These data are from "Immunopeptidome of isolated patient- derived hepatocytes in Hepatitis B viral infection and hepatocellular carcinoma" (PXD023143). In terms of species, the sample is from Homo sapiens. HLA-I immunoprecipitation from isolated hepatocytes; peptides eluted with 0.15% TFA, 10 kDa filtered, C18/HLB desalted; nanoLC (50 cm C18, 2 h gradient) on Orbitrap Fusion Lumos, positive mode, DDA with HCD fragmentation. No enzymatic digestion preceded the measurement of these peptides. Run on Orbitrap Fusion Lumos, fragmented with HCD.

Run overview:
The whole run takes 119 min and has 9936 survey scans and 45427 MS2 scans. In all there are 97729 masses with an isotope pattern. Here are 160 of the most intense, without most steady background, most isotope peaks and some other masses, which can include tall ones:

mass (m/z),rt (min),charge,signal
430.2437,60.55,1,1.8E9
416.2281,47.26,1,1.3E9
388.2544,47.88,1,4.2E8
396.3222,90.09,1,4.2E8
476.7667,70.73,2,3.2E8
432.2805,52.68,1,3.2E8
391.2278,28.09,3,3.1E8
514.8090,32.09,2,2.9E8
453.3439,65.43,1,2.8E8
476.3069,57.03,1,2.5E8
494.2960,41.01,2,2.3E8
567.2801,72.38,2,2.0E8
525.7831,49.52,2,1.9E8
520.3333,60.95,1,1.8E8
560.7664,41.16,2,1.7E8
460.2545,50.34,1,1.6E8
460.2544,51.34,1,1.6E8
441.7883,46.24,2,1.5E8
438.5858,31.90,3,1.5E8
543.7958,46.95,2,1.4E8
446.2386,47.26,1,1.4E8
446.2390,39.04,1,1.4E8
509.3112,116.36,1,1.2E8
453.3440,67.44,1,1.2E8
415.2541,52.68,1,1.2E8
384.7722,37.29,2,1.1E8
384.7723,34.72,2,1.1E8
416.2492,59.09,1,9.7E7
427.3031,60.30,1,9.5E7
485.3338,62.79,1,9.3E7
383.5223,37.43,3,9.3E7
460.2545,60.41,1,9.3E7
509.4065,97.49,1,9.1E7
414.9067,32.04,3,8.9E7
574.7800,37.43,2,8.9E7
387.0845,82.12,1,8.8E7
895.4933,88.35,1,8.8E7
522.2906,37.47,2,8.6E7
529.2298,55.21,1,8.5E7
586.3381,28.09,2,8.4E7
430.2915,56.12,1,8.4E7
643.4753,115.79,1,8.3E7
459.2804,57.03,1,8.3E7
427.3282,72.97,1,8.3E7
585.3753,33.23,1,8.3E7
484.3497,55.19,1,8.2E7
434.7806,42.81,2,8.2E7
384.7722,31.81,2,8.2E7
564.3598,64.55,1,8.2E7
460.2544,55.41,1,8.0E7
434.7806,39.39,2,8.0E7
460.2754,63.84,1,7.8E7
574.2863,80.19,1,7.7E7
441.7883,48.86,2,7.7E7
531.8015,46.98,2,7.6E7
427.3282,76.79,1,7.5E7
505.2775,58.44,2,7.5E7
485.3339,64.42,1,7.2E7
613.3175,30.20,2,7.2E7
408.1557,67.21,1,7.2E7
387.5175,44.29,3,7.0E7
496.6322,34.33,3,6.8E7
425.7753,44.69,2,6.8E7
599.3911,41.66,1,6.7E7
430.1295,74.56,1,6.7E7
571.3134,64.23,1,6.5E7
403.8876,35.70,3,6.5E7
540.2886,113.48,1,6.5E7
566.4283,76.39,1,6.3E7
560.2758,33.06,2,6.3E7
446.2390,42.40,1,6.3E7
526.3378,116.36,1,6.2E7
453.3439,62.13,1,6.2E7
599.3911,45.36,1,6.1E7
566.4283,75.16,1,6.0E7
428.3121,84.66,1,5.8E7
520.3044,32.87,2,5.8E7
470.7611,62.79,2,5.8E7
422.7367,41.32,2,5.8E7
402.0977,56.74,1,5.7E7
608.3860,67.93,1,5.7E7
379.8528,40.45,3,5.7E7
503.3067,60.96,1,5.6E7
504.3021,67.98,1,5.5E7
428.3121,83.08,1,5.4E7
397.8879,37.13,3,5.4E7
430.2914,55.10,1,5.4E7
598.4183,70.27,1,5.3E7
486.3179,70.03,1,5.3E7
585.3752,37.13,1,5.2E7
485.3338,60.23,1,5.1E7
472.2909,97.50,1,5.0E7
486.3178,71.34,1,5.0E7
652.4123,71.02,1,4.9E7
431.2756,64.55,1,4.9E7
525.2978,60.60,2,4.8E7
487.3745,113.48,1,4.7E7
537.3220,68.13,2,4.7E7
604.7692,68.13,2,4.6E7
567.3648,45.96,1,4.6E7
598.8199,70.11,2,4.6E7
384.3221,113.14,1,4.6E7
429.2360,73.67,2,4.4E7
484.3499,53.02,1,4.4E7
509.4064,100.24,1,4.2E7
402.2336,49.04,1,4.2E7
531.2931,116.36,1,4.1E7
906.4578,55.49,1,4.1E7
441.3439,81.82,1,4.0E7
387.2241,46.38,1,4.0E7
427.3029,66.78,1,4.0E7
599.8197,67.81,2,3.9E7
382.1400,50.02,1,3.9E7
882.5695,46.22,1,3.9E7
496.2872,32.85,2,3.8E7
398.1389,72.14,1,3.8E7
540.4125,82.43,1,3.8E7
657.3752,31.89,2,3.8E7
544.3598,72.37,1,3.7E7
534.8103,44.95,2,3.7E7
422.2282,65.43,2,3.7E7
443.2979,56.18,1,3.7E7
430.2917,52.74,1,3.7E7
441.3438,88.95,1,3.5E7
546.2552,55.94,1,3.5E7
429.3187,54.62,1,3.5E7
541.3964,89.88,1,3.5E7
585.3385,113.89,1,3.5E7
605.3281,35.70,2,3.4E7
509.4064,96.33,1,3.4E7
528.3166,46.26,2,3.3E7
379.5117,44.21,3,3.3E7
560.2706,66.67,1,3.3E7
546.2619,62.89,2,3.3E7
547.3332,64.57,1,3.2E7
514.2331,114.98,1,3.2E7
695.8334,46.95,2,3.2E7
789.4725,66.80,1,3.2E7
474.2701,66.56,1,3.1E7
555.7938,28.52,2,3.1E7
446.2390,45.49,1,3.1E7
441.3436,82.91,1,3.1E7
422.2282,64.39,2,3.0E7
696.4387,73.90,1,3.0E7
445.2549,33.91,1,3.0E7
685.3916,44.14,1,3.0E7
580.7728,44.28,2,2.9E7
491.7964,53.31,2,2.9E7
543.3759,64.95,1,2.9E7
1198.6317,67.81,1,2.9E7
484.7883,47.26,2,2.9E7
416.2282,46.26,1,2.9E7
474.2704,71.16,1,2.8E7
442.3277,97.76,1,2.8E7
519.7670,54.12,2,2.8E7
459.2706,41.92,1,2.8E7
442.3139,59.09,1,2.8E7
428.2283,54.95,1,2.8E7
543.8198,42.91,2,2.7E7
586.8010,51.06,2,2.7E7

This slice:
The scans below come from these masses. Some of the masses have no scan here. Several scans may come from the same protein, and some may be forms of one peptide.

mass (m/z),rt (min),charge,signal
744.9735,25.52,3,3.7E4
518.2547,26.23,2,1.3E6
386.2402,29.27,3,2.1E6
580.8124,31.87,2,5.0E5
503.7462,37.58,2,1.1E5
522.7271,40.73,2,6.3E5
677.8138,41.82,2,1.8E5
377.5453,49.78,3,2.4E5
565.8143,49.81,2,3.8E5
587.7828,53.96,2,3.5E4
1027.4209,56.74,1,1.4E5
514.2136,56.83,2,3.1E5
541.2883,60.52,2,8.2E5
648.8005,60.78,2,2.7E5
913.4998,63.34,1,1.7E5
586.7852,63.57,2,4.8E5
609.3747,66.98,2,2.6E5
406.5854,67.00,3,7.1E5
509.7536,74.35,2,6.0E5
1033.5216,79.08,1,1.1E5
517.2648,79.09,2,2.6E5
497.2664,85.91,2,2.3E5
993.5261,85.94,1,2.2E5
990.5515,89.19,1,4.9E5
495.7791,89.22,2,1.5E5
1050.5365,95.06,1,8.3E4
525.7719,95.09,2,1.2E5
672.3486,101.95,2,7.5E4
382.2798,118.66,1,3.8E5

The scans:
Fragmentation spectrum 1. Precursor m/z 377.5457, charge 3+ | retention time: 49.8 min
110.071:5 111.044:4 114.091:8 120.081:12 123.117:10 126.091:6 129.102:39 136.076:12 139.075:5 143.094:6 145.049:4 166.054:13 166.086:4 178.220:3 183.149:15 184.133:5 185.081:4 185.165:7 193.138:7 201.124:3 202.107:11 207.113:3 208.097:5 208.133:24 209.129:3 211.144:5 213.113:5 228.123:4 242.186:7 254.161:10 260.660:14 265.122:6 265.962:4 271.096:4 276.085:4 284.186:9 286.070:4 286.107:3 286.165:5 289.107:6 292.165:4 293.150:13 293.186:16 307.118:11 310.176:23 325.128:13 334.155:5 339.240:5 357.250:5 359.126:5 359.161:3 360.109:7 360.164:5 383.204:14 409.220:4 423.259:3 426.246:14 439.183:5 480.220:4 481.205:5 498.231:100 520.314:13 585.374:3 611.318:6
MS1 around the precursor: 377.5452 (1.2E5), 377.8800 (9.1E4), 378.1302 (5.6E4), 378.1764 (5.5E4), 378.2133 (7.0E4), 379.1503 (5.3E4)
Candidates, best first: {"RPEDLPIKY": "almost certain, 99%"}
Source protein: Serine--tRNA ligase, cytoplasmic (SARS1, P49591)
Peak identities:
  498.231 b4
  310.176 y2
  383.204 b3
  260.660 y4 2+
  293.150 y2-NH3
  520.314 y4
  136.076 imm. Y
  254.161 b2
  611.318 b5
  481.205 b4-NH3
  339.240 int(PIK)
  292.165 y2-H2O
  480.220 b4-H2O
  423.259 y3

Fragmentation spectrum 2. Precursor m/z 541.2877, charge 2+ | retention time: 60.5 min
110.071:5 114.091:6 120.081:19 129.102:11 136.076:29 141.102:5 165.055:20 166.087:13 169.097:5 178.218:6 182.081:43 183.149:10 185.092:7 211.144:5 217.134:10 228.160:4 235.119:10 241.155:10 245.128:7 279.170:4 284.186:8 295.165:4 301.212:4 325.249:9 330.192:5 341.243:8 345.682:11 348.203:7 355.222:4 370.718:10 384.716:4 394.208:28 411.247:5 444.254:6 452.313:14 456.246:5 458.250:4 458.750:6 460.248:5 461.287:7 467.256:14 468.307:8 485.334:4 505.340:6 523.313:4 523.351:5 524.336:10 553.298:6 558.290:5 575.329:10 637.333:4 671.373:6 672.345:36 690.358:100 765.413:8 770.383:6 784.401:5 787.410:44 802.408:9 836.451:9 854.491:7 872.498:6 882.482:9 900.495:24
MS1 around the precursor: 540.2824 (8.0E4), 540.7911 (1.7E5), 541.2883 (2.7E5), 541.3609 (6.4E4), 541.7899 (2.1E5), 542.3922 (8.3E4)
Candidates, best first: {"HPILNDPIY": "almost certain, 99%"}
Source protein: Pseudouridylate synthase RPUSD2 (RPUSD2, Q8IZ73)
Peak identities:
  690.358 b6
  787.410 b7
  182.081 y1
  672.345 b6-H2O
  136.076 imm. Y
  394.208 b7 2+
  900.495 b8
  345.682 b6 2+
  235.119 b2
  575.329 b5
  183.149 int(PI-CO)
  882.482 b8-H2O
  348.203 b3
  461.287 b4
  553.298 int(PILND)
  872.498 a8
  770.383 b7-NH3
  110.071 imm. H
  330.192 b3-H2O
  211.144 int(PI)
  456.246 int(ILND)
  295.165 y2

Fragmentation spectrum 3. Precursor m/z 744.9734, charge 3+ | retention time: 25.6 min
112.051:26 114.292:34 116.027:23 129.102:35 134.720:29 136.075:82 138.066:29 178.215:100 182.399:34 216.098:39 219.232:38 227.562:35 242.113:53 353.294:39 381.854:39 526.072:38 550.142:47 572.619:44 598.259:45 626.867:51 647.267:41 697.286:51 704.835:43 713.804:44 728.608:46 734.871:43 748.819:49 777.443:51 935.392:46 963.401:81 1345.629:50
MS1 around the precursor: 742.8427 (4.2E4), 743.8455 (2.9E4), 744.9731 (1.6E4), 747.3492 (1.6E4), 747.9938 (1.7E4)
Candidates, best first: no peptide assigned

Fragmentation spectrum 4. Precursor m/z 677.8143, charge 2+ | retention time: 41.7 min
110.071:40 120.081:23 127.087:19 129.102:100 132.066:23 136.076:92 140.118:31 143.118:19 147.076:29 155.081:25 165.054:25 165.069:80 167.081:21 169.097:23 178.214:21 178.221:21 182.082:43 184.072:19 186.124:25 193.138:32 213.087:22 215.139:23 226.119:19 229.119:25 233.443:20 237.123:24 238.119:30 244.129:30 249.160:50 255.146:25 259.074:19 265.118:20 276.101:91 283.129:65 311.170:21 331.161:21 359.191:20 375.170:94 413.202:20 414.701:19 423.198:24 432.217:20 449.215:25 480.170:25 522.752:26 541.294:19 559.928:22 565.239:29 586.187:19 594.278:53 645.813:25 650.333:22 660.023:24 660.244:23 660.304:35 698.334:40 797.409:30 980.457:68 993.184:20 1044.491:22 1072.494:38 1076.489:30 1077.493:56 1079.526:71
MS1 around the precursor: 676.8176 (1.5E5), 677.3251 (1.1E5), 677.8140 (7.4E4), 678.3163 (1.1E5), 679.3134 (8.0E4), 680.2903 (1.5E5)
Candidates, best first: {"M[Oxidation]QVEEKPDVTY": "almost certain, 99%"}
Source protein: 26S proteasome regulatory subunit 7 (PSMC2, P35998)
Peak identities:
  375.170 b3
  136.076 imm. Y
  276.101 b2
  1079.526 y9
  980.457 y8
  283.129 y2
  594.278 y5
  182.082 y1
  1072.494 b9
  645.813 precursor-CH4SO 2+
  311.170 b3-CH4SO
  265.118 y2-H2O
  413.202 int(PDVT)
  259.074 b2-NH3

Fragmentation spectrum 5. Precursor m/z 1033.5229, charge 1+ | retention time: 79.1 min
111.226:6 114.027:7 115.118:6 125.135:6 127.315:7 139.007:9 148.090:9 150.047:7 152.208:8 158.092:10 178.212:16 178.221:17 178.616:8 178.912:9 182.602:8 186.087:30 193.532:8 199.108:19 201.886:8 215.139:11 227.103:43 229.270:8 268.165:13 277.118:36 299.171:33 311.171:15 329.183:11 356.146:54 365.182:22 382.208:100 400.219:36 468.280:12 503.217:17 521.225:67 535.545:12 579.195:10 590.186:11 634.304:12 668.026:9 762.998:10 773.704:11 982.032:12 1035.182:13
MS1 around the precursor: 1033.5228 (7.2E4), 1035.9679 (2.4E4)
Candidates, best first: {"NAITLPEEF": "almost certain, 98%"}
Source protein: Double-strand-break repair protein rad21 homolog (RAD21, O60216) (or a close relative)
Peak identities:
  382.208 b4-H2O
  521.225 y4
  356.146 int(PEE)
  400.219 b4
  277.118 y2-H2O
  299.171 b3
  186.087 b2
  503.217 y4-H2O
  634.304 y5
  158.092 a2

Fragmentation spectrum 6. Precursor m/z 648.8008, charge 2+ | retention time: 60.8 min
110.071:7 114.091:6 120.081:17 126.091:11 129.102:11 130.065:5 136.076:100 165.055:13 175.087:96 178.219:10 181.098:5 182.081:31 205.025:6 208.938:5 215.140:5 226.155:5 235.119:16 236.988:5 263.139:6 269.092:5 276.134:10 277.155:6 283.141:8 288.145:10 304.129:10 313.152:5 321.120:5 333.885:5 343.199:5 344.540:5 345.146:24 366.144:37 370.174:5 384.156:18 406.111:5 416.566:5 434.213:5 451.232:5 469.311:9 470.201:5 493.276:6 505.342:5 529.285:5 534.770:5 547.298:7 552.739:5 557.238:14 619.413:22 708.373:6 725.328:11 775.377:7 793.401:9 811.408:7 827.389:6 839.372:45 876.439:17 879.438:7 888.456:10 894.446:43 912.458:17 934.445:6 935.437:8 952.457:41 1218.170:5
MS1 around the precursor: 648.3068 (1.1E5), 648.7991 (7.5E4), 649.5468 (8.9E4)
Candidates, best first: {"M[Oxidation]PPQSPANIYY": "almost certain, 99%"}
Source protein: Ephrin-B1 (EFNB1, P98172) (or a close relative)
Peak identities:
  136.076 imm. Y
  839.372 b8
  952.457 b9
  182.081 y1
  345.146 y2
  557.238 b5
  725.328 b7
  888.456 b9-CH4SO
  283.141 int(PAN)
  935.437 b9-NH3
  775.377 b8-CH4SO
  827.389 y7
  934.445 b9-H2O
  313.152 int(PQS)
  370.174 int(SPAN)
  181.098 b2-CH4SO

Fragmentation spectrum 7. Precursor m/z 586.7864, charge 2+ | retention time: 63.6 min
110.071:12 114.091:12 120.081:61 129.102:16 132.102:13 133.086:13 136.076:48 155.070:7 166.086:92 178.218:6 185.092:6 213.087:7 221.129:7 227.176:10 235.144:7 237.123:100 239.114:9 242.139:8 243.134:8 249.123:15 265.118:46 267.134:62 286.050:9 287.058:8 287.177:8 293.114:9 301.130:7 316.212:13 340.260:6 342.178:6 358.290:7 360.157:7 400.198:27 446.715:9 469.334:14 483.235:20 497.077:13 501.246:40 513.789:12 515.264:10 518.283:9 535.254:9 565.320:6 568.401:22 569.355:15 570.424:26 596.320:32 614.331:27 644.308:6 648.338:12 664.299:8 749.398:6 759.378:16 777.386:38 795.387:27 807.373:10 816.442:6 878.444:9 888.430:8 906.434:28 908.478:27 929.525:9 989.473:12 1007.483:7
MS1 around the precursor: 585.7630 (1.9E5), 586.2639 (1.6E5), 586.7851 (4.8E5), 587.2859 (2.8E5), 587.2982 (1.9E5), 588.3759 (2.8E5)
Candidates, best first: {"VYHTIYETF": "almost certain, 99%"}
Source protein: N-acetylated-alpha-linked acidic dipeptidase 2 (NAALAD2, Q9Y3Q0)
Peak identities:
  166.086 y1
  267.134 y2
  120.081 imm. F
  136.076 imm. Y
  265.118 int(YE-CO)
  501.246 b4
  777.386 b6
  596.320 b5-H2O
  906.434 b7
  400.198 b3
  614.331 b5
  483.235 b4-H2O
  759.378 b6-H2O
  249.123 y2-H2O
  989.473 b8-H2O
  110.071 imm. H
  515.264 int(YHTI)
  239.114 int(HT)
  878.444 a7
  293.114 int(YE)
  446.715 y7-H2O 2+
  888.430 b7-H2O
  1007.483 b8
  301.130 int(YH)
  235.144 a2
  749.398 a6

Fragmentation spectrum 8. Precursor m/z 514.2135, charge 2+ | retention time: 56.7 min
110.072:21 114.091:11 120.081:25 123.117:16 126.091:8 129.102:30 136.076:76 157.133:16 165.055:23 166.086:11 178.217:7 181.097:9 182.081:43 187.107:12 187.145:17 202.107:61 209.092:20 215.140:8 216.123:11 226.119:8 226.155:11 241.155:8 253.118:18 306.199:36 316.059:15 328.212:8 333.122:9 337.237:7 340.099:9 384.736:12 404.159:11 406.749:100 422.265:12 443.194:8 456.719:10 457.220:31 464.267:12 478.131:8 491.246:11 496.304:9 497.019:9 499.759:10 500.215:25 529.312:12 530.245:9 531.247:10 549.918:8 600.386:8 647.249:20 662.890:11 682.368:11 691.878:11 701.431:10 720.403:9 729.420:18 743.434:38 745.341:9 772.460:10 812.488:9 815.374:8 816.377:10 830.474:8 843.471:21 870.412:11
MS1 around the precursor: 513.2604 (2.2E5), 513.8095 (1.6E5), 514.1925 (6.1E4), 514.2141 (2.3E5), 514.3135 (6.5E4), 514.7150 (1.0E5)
Candidates, best first: {"[Gln->pyro-Glu]-QPYAGM[Oxidation]QAY": "almost certain, 99%"}
Source protein: FK506-binding protein 15 (FKBP15, Q5T1M5)
Peak identities:
  136.076 imm. Y
  182.081 y1
  500.215 b5
  647.249 b6
  209.092 b2
  253.118 y2
  404.159 int(AGM[Oxidation]Q)
  181.097 a2
  333.122 int(GM[Oxidation]Q)
  443.194 b4

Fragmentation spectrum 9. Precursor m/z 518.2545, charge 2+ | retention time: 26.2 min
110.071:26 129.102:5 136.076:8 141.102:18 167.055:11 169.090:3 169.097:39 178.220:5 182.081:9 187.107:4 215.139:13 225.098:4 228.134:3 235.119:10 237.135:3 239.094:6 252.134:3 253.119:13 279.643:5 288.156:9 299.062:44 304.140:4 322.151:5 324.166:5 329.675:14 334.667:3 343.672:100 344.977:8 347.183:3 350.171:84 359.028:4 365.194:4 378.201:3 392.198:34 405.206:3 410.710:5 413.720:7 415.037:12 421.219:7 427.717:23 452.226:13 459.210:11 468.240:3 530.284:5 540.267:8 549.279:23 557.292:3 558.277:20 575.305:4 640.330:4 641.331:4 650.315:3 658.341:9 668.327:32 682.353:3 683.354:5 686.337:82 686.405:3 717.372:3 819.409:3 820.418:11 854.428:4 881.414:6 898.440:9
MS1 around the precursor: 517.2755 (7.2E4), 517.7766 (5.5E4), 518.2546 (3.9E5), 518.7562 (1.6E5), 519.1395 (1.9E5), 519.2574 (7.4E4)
Candidates, best first: {"HPSHVQPAY": "almost certain, 99%"}
Source protein: Ataxin-2 (ATXN2, Q99700)
Peak identities:
  343.672 b6 2+
  350.171 y3
  686.337 b6
  169.097 int(PA)
  392.198 b7 2+
  668.327 b6-H2O
  110.071 imm. H
  427.717 b8 2+
  549.279 int(PSHVQ)
  558.277 b5
  141.102 int(PA-CO)
  452.226 int(SHVQ)
  253.119 y2
  459.210 b4
  235.119 b2
  182.081 y1
  658.341 a6
  898.440 y8
  136.076 imm. Y
  540.267 b5-H2O
  421.219 int(PSHV)
  881.414 y8-NH3
  322.151 b3
  530.284 a5
  279.643 b5 2+
  324.166 int(SHV)
  365.194 int(HVQ)
  854.428 b8
  225.098 int(SH)
  304.140 b3-H2O
  334.667 b6-H2O 2+
  237.135 int(HV)
  228.134 int(VQ)

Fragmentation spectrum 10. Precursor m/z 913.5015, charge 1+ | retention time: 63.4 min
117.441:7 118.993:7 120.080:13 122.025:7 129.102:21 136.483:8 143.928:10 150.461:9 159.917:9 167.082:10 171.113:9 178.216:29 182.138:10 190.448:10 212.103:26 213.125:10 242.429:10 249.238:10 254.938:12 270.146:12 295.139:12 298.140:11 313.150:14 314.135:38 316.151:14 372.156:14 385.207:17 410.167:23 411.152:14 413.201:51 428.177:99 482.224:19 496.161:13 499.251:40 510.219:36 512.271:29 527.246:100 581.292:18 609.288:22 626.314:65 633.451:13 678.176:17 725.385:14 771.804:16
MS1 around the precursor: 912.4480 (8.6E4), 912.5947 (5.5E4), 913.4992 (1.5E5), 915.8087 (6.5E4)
Candidates, best first: {"NPTDVVVAV": "almost certain, 99%"}
Source protein: Neuropilin-1 (NRP1, O14786)
Peak identities:
  527.246 b5
  428.177 b4
  626.314 b6
  413.201 int(PTDV)
  499.251 a5
  314.135 int(PTD)
  510.219 b5-NH3
  512.271 int(PTDVV)
  212.103 b2
  410.167 b4-H2O
  609.288 b6-NH3
  725.385 b7
  411.152 b4-NH3
  313.150 b3
  316.151 int(TDV)
  298.140 int(TDV-H2O)
  171.113 y2-H2O

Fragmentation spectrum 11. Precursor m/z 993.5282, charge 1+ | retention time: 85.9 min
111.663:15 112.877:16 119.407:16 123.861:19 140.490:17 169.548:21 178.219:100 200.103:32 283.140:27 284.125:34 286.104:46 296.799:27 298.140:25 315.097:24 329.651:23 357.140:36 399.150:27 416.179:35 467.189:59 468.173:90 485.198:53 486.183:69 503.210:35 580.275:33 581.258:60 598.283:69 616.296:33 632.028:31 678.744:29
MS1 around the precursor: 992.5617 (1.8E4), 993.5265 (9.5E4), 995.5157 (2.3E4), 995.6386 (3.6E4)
Candidates, best first: {"QATDSILVF": "almost certain, 99%"}
Source protein: FK506-binding protein 15 (FKBP15, Q5T1M5)
Peak identities:
  486.183 b5-NH3
  598.283 b6-H2O
  485.198 b5-H2O
  416.179 b4
  503.210 b5
  616.296 b6
  200.103 b2
  399.150 b4-NH3

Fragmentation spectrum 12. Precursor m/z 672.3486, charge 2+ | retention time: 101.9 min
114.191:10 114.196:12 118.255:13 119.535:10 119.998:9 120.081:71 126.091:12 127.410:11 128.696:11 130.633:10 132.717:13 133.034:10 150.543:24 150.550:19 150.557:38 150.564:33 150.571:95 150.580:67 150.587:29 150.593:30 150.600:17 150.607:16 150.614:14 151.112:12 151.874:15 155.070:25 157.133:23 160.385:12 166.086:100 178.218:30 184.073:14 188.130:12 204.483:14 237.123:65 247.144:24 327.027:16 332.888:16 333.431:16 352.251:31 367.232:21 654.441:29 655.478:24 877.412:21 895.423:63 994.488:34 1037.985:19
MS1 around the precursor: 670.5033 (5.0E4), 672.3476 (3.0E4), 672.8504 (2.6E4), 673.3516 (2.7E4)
Candidates, best first: {"VFLDYEAGVLAF": "highly likely, 90%"}
Source protein: Tripartite motif-containing protein 14 (TRIM14, Q14142)
Peak identities:
  166.086 y1
  120.081 imm. F
  237.123 y2
  895.423 b8
  994.488 b9
  247.144 b2
  877.412 b8-H2O

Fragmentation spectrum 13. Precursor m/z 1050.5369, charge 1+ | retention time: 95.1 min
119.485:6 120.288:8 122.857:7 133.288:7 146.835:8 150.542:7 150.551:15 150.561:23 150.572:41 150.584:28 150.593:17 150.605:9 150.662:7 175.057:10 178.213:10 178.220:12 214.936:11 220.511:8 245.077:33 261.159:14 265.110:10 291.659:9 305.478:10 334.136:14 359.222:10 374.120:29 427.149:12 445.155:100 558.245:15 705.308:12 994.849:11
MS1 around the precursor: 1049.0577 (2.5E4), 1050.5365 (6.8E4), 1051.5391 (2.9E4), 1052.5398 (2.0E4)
Candidates, best first: {"DEEAIFITL": "almost certain, 98%"}
Source protein: Zinc finger protein 638 (ZNF638, Q14966)
Peak identities:
  445.155 b4
  245.077 b2
  374.120 b3
  558.245 b5
  427.149 b4-H2O
  705.308 b6

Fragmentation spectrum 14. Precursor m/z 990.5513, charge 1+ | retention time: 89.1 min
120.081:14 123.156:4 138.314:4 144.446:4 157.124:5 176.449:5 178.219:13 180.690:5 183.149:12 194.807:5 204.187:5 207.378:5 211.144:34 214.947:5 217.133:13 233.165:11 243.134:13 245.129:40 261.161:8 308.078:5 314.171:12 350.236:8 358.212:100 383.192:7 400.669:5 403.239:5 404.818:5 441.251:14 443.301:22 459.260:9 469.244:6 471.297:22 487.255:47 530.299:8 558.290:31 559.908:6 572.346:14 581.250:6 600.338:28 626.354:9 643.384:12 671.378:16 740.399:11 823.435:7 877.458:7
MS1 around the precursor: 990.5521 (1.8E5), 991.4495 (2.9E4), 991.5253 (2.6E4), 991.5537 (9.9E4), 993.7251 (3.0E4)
Candidates, best first: {"LPFLEASTL": "almost certain, 99%"}
Source protein: 1-phosphatidylinositol 4,5-bisphosphate phosphodiesterase gamma-1 (PLCG1, P19174)
Peak identities:
  358.212 b3
  487.255 int(PFLE)
  211.144 b2
  558.290 int(PFLEA)
  600.338 b5
  443.301 a4
  471.297 b4
  671.378 b6
  120.081 imm. F
  572.346 a5
  183.149 a2
  314.171 int(LEA)
  643.384 a6
  740.399 b7-H2O
  877.458 y8

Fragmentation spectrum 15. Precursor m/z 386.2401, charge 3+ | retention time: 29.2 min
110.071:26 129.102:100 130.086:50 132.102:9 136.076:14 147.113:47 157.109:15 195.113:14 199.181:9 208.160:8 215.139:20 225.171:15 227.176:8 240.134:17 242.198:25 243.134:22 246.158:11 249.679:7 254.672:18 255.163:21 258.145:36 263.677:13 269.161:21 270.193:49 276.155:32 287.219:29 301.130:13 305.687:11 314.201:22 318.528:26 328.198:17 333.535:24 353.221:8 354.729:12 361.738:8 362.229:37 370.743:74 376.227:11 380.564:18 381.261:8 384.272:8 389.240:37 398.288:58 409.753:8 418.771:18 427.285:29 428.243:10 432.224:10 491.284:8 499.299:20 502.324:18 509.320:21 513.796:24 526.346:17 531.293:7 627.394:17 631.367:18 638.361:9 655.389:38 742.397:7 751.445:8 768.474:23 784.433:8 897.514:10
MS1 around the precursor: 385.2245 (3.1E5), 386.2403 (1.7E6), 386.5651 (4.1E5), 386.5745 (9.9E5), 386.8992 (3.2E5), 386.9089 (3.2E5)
Candidates, best first: {"RLKQEILEK": "almost certain, 99%"}
Source protein: FK506-binding protein 15 (FKBP15, Q5T1M5)
Peak identities:
  129.102 y1-H2O
  398.288 b3
  130.086 y1-NH3
  270.193 b2
  147.113 y1
  655.389 b5
  389.240 y3
  258.145 y2-H2O
  276.155 y2
  242.198 a2
  768.474 b6
  243.134 int(EI)
  255.163 b4-NH3 2+
  509.320 b4-NH3
  215.139 int(EI-CO)
  502.324 y4
  254.672 b4-H2O 2+
  631.367 y5
  380.564 precursor-NH3 3+
  526.346 b4
  627.394 a5
  328.198 b5 2+
  263.677 b4 2+
  376.227 b6-NH3 2+
  199.181 int(IL-CO)
  638.361 b5-NH3
  227.176 int(IL)
  751.445 b6-NH3
  381.261 b3-NH3
  742.397 y6-NH3

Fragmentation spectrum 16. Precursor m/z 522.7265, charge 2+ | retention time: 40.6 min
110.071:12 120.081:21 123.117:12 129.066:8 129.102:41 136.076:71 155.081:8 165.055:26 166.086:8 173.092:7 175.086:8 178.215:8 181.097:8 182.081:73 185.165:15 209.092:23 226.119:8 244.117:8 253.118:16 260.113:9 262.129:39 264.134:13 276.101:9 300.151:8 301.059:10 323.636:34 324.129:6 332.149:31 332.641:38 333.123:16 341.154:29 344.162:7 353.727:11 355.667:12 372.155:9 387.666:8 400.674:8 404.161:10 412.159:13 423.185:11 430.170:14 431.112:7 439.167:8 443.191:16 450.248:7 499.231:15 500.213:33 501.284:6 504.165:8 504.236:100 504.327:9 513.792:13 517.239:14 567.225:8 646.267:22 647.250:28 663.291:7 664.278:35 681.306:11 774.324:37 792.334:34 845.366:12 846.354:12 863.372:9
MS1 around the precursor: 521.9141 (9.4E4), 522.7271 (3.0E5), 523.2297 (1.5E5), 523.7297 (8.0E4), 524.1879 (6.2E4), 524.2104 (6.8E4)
Relative to scan 8, this peptide measures about 17.03 Da heavier. Shared peaks include scan 8's y1 and y2. Moved by the same mass: scan 8's b2 to 226.119, b5 to 517.239, b6 to 664.278.
Candidates, best first: {"QPYAGM[Oxidation]QAY": "almost certain, 99%"}
Source protein: FK506-binding protein 15 (FKBP15, Q5T1M5)
Peak identities:
  182.081 y1
  136.076 imm. Y
  774.324 b7-H2O
  664.278 b6
  792.334 b7
  500.213 b5-NH3
  647.250 b6-NH3
  209.092 b2-NH3
  646.267 b6-H2O
  443.191 b4-NH3
  253.118 y2
  333.123 int(GM[Oxidation]Q)
  499.231 b5-H2O
  517.239 b5
  845.366 b8-H2O
  404.161 int(AGM[Oxidation]Q)
  276.101 int(AGM[Oxidation])
  372.155 b3-NH3
  863.372 b8
  439.167 int(YAGM[Oxidation])
  226.119 b2

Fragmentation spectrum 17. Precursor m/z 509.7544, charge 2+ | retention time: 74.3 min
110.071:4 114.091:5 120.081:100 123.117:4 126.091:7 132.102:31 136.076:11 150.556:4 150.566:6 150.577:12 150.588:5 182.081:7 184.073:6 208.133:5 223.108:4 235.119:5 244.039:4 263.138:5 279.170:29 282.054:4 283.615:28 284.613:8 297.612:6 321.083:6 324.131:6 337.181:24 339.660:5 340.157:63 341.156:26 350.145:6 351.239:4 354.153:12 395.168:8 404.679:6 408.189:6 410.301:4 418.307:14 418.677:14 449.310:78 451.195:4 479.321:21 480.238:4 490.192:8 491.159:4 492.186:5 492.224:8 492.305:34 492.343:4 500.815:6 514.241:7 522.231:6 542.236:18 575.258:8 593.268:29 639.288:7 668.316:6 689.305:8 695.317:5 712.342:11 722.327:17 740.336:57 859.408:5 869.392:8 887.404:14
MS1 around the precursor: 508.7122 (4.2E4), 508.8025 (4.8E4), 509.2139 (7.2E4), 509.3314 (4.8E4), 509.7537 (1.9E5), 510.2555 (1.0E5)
Candidates, best first: {"TPHDAAFFL": "almost certain, 99%"}
Source protein: THO complex subunit 2 (THOC2, Q8NI27)
Peak identities:
  120.081 imm. F
  740.336 b7
  132.102 y1
  279.170 y2
  593.268 b6
  722.327 b7-H2O
  887.404 b8
  712.342 a7
  395.168 int(HDAA)
  869.392 b8-H2O
  575.258 b6-H2O
  492.224 int(PHDAA)
  639.288 int(PHDAAF)
  522.231 b5
  324.131 int(HDA)
  350.145 int(PHD)
  114.091 y1-H2O
  859.408 a8
  110.071 imm. H
  451.195 b4

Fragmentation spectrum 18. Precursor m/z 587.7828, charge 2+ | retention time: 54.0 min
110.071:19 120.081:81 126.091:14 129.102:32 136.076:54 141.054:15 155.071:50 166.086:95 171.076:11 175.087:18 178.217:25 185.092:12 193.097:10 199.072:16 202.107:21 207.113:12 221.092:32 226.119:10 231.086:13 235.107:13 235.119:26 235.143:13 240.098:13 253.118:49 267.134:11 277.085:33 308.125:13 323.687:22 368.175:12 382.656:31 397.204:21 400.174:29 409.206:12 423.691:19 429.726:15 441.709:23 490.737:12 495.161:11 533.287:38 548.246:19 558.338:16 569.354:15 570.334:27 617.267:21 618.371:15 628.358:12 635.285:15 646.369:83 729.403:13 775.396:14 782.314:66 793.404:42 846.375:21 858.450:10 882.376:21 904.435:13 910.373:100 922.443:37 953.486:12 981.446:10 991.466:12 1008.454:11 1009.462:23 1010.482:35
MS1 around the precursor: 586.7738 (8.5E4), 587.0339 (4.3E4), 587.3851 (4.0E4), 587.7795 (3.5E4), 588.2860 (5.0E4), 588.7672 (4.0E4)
Candidates, best first: {"HPVQALM[Oxidation]ESF": "almost certain, 99%"}
Source protein: Transforming growth factor beta receptor type 3 (TGFBR3, Q03167)
Peak identities:
  166.086 y1
  646.369 b6
  120.081 imm. F
  253.118 y2
  793.404 b7
  533.287 b5
  922.443 b8
  235.119 b2
  323.687 b6 2+
  397.204 b7 2+
  110.071 imm. H
  618.371 a6
  775.396 b7-H2O
  729.403 b7-CH4SO
  904.435 b8-H2O
  235.107 y2-H2O
  628.358 b6-H2O
  991.466 b9-H2O
  858.450 b8-CH4SO

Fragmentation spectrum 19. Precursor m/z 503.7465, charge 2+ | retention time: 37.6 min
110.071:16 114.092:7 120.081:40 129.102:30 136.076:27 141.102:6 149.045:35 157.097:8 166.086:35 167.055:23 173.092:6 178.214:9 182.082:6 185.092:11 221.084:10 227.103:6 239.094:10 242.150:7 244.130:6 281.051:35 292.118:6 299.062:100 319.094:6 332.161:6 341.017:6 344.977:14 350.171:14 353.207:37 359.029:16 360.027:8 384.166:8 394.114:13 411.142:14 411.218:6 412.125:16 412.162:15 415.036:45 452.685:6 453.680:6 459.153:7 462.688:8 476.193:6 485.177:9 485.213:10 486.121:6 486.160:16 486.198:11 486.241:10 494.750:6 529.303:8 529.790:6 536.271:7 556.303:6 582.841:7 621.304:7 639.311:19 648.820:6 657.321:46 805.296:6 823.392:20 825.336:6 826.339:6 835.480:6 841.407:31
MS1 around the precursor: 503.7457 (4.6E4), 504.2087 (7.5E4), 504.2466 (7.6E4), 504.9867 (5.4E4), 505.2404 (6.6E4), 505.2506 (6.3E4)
Candidates, best first: {"KPNETSPSF": "less likely, 35%", "another sequence or form": "more likely than not, 65%"}
Source protein: Ataxin-2 (ATXN2, Q99700), if the peptide is right
Peak identities:
  657.321 b6
  120.081 imm. F
  166.086 y1
  841.407 b8
  823.392 b8-H2O
  639.311 b6-H2O
  350.171 y3
  494.750 precursor-H2O 2+
  332.161 y3-H2O

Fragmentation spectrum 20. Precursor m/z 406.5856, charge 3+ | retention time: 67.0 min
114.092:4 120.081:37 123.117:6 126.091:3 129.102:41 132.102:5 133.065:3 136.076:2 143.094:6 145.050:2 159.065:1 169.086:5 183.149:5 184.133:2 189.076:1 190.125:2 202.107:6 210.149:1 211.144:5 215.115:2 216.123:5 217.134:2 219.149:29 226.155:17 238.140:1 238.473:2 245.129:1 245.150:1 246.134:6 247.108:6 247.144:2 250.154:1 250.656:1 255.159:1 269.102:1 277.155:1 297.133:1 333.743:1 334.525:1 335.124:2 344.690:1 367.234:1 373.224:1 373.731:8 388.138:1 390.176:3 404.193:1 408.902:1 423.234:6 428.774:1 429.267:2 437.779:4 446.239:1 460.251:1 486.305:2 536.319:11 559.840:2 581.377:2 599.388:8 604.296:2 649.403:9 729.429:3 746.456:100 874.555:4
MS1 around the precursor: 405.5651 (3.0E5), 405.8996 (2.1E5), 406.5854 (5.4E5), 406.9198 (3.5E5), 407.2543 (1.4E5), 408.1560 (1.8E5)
Candidates, best first: {"VFPKPLITRF": "almost certain, 99%"}
Source protein: Neuropilin-1 (NRP1, O14786)
Peak identities:
  746.456 y6
  120.081 imm. F
  219.149 a2
  226.155 int(PK)
  536.319 y4
  649.403 y5
  373.731 y6 2+
  423.234 y3
  211.144 int(PL)
  183.149 int(PL-CO)
  874.555 y7
  437.779 y7 2+
  729.429 y6-NH3
  247.144 b2
  581.377 int(PLITR)
  559.840 y9 2+
  486.305 y8 2+
  217.134 int(FP-CO)
  429.267 y7-NH3 2+
  428.774 y7-H2O 2+
  373.224 int(FPK)
  245.129 int(FP)

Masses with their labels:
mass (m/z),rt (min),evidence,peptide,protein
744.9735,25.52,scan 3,no label,-
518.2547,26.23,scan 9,HPSHVQPAY,ATXN2
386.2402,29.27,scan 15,RLKQEILEK,FKBP15
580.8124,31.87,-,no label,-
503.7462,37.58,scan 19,KPNETSPSF (only a guess),"ATXN2, if the peptide is right"
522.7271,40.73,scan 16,QPYAGM[Oxidation]QAY,FKBP15
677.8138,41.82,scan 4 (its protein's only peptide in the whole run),M[Oxidation]QVEEKPDVTY,PSMC2 (rests on one peptide)
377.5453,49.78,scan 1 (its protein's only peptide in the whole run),RPEDLPIKY,SARS1 (rests on one peptide)
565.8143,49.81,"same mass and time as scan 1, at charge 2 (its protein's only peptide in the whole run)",RPEDLPIKY,SARS1 (rests on one peptide)
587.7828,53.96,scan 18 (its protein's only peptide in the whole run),HPVQALM[Oxidation]ESF,TGFBR3 (rests on one peptide)
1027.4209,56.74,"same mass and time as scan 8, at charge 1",[Gln->pyro-Glu]-QPYAGM[Oxidation]QAY,FKBP15
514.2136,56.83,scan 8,[Gln->pyro-Glu]-QPYAGM[Oxidation]QAY,FKBP15
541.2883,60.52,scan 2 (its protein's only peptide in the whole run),HPILNDPIY,RPUSD2 (rests on one peptide)
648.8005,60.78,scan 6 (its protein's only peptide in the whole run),M[Oxidation]PPQSPANIYY,EFNB1 (or a close relative) (rests on one peptide)
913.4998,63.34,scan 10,NPTDVVVAV,NRP1
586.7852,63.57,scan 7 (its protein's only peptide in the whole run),VYHTIYETF,NAALAD2 (rests on one peptide)
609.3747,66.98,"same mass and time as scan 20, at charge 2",VFPKPLITRF,NRP1
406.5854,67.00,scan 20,VFPKPLITRF,NRP1
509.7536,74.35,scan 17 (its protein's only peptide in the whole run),TPHDAAFFL,THOC2 (rests on one peptide)
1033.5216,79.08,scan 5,NAITLPEEF,RAD21 (or a close relative)
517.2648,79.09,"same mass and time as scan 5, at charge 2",NAITLPEEF,RAD21 (or a close relative)
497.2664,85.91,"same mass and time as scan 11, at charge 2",QATDSILVF,FKBP15
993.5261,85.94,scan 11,QATDSILVF,FKBP15
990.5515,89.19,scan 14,LPFLEASTL,PLCG1
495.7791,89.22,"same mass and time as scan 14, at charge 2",LPFLEASTL,PLCG1
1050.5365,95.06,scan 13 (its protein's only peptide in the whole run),DEEAIFITL,ZNF638 (rests on one peptide)
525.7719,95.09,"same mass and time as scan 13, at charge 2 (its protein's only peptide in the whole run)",DEEAIFITL,ZNF638 (rests on one peptide)
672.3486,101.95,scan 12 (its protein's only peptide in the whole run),VFLDYEAGVLAF,TRIM14 (rests on one peptide)
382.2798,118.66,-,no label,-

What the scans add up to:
- Scans 8, 11, 15 and 16: 3 peptides of FK506-binding protein 15 (FKBP15, Q5T1M5). These scans cover residues 274-282, 461-469 and 576-584 of its 1219 residues.
- Scans 10 and 20: 2 peptides of Neuropilin-1 (NRP1, O14786). These scans cover residues 386-403 of its 923 residues.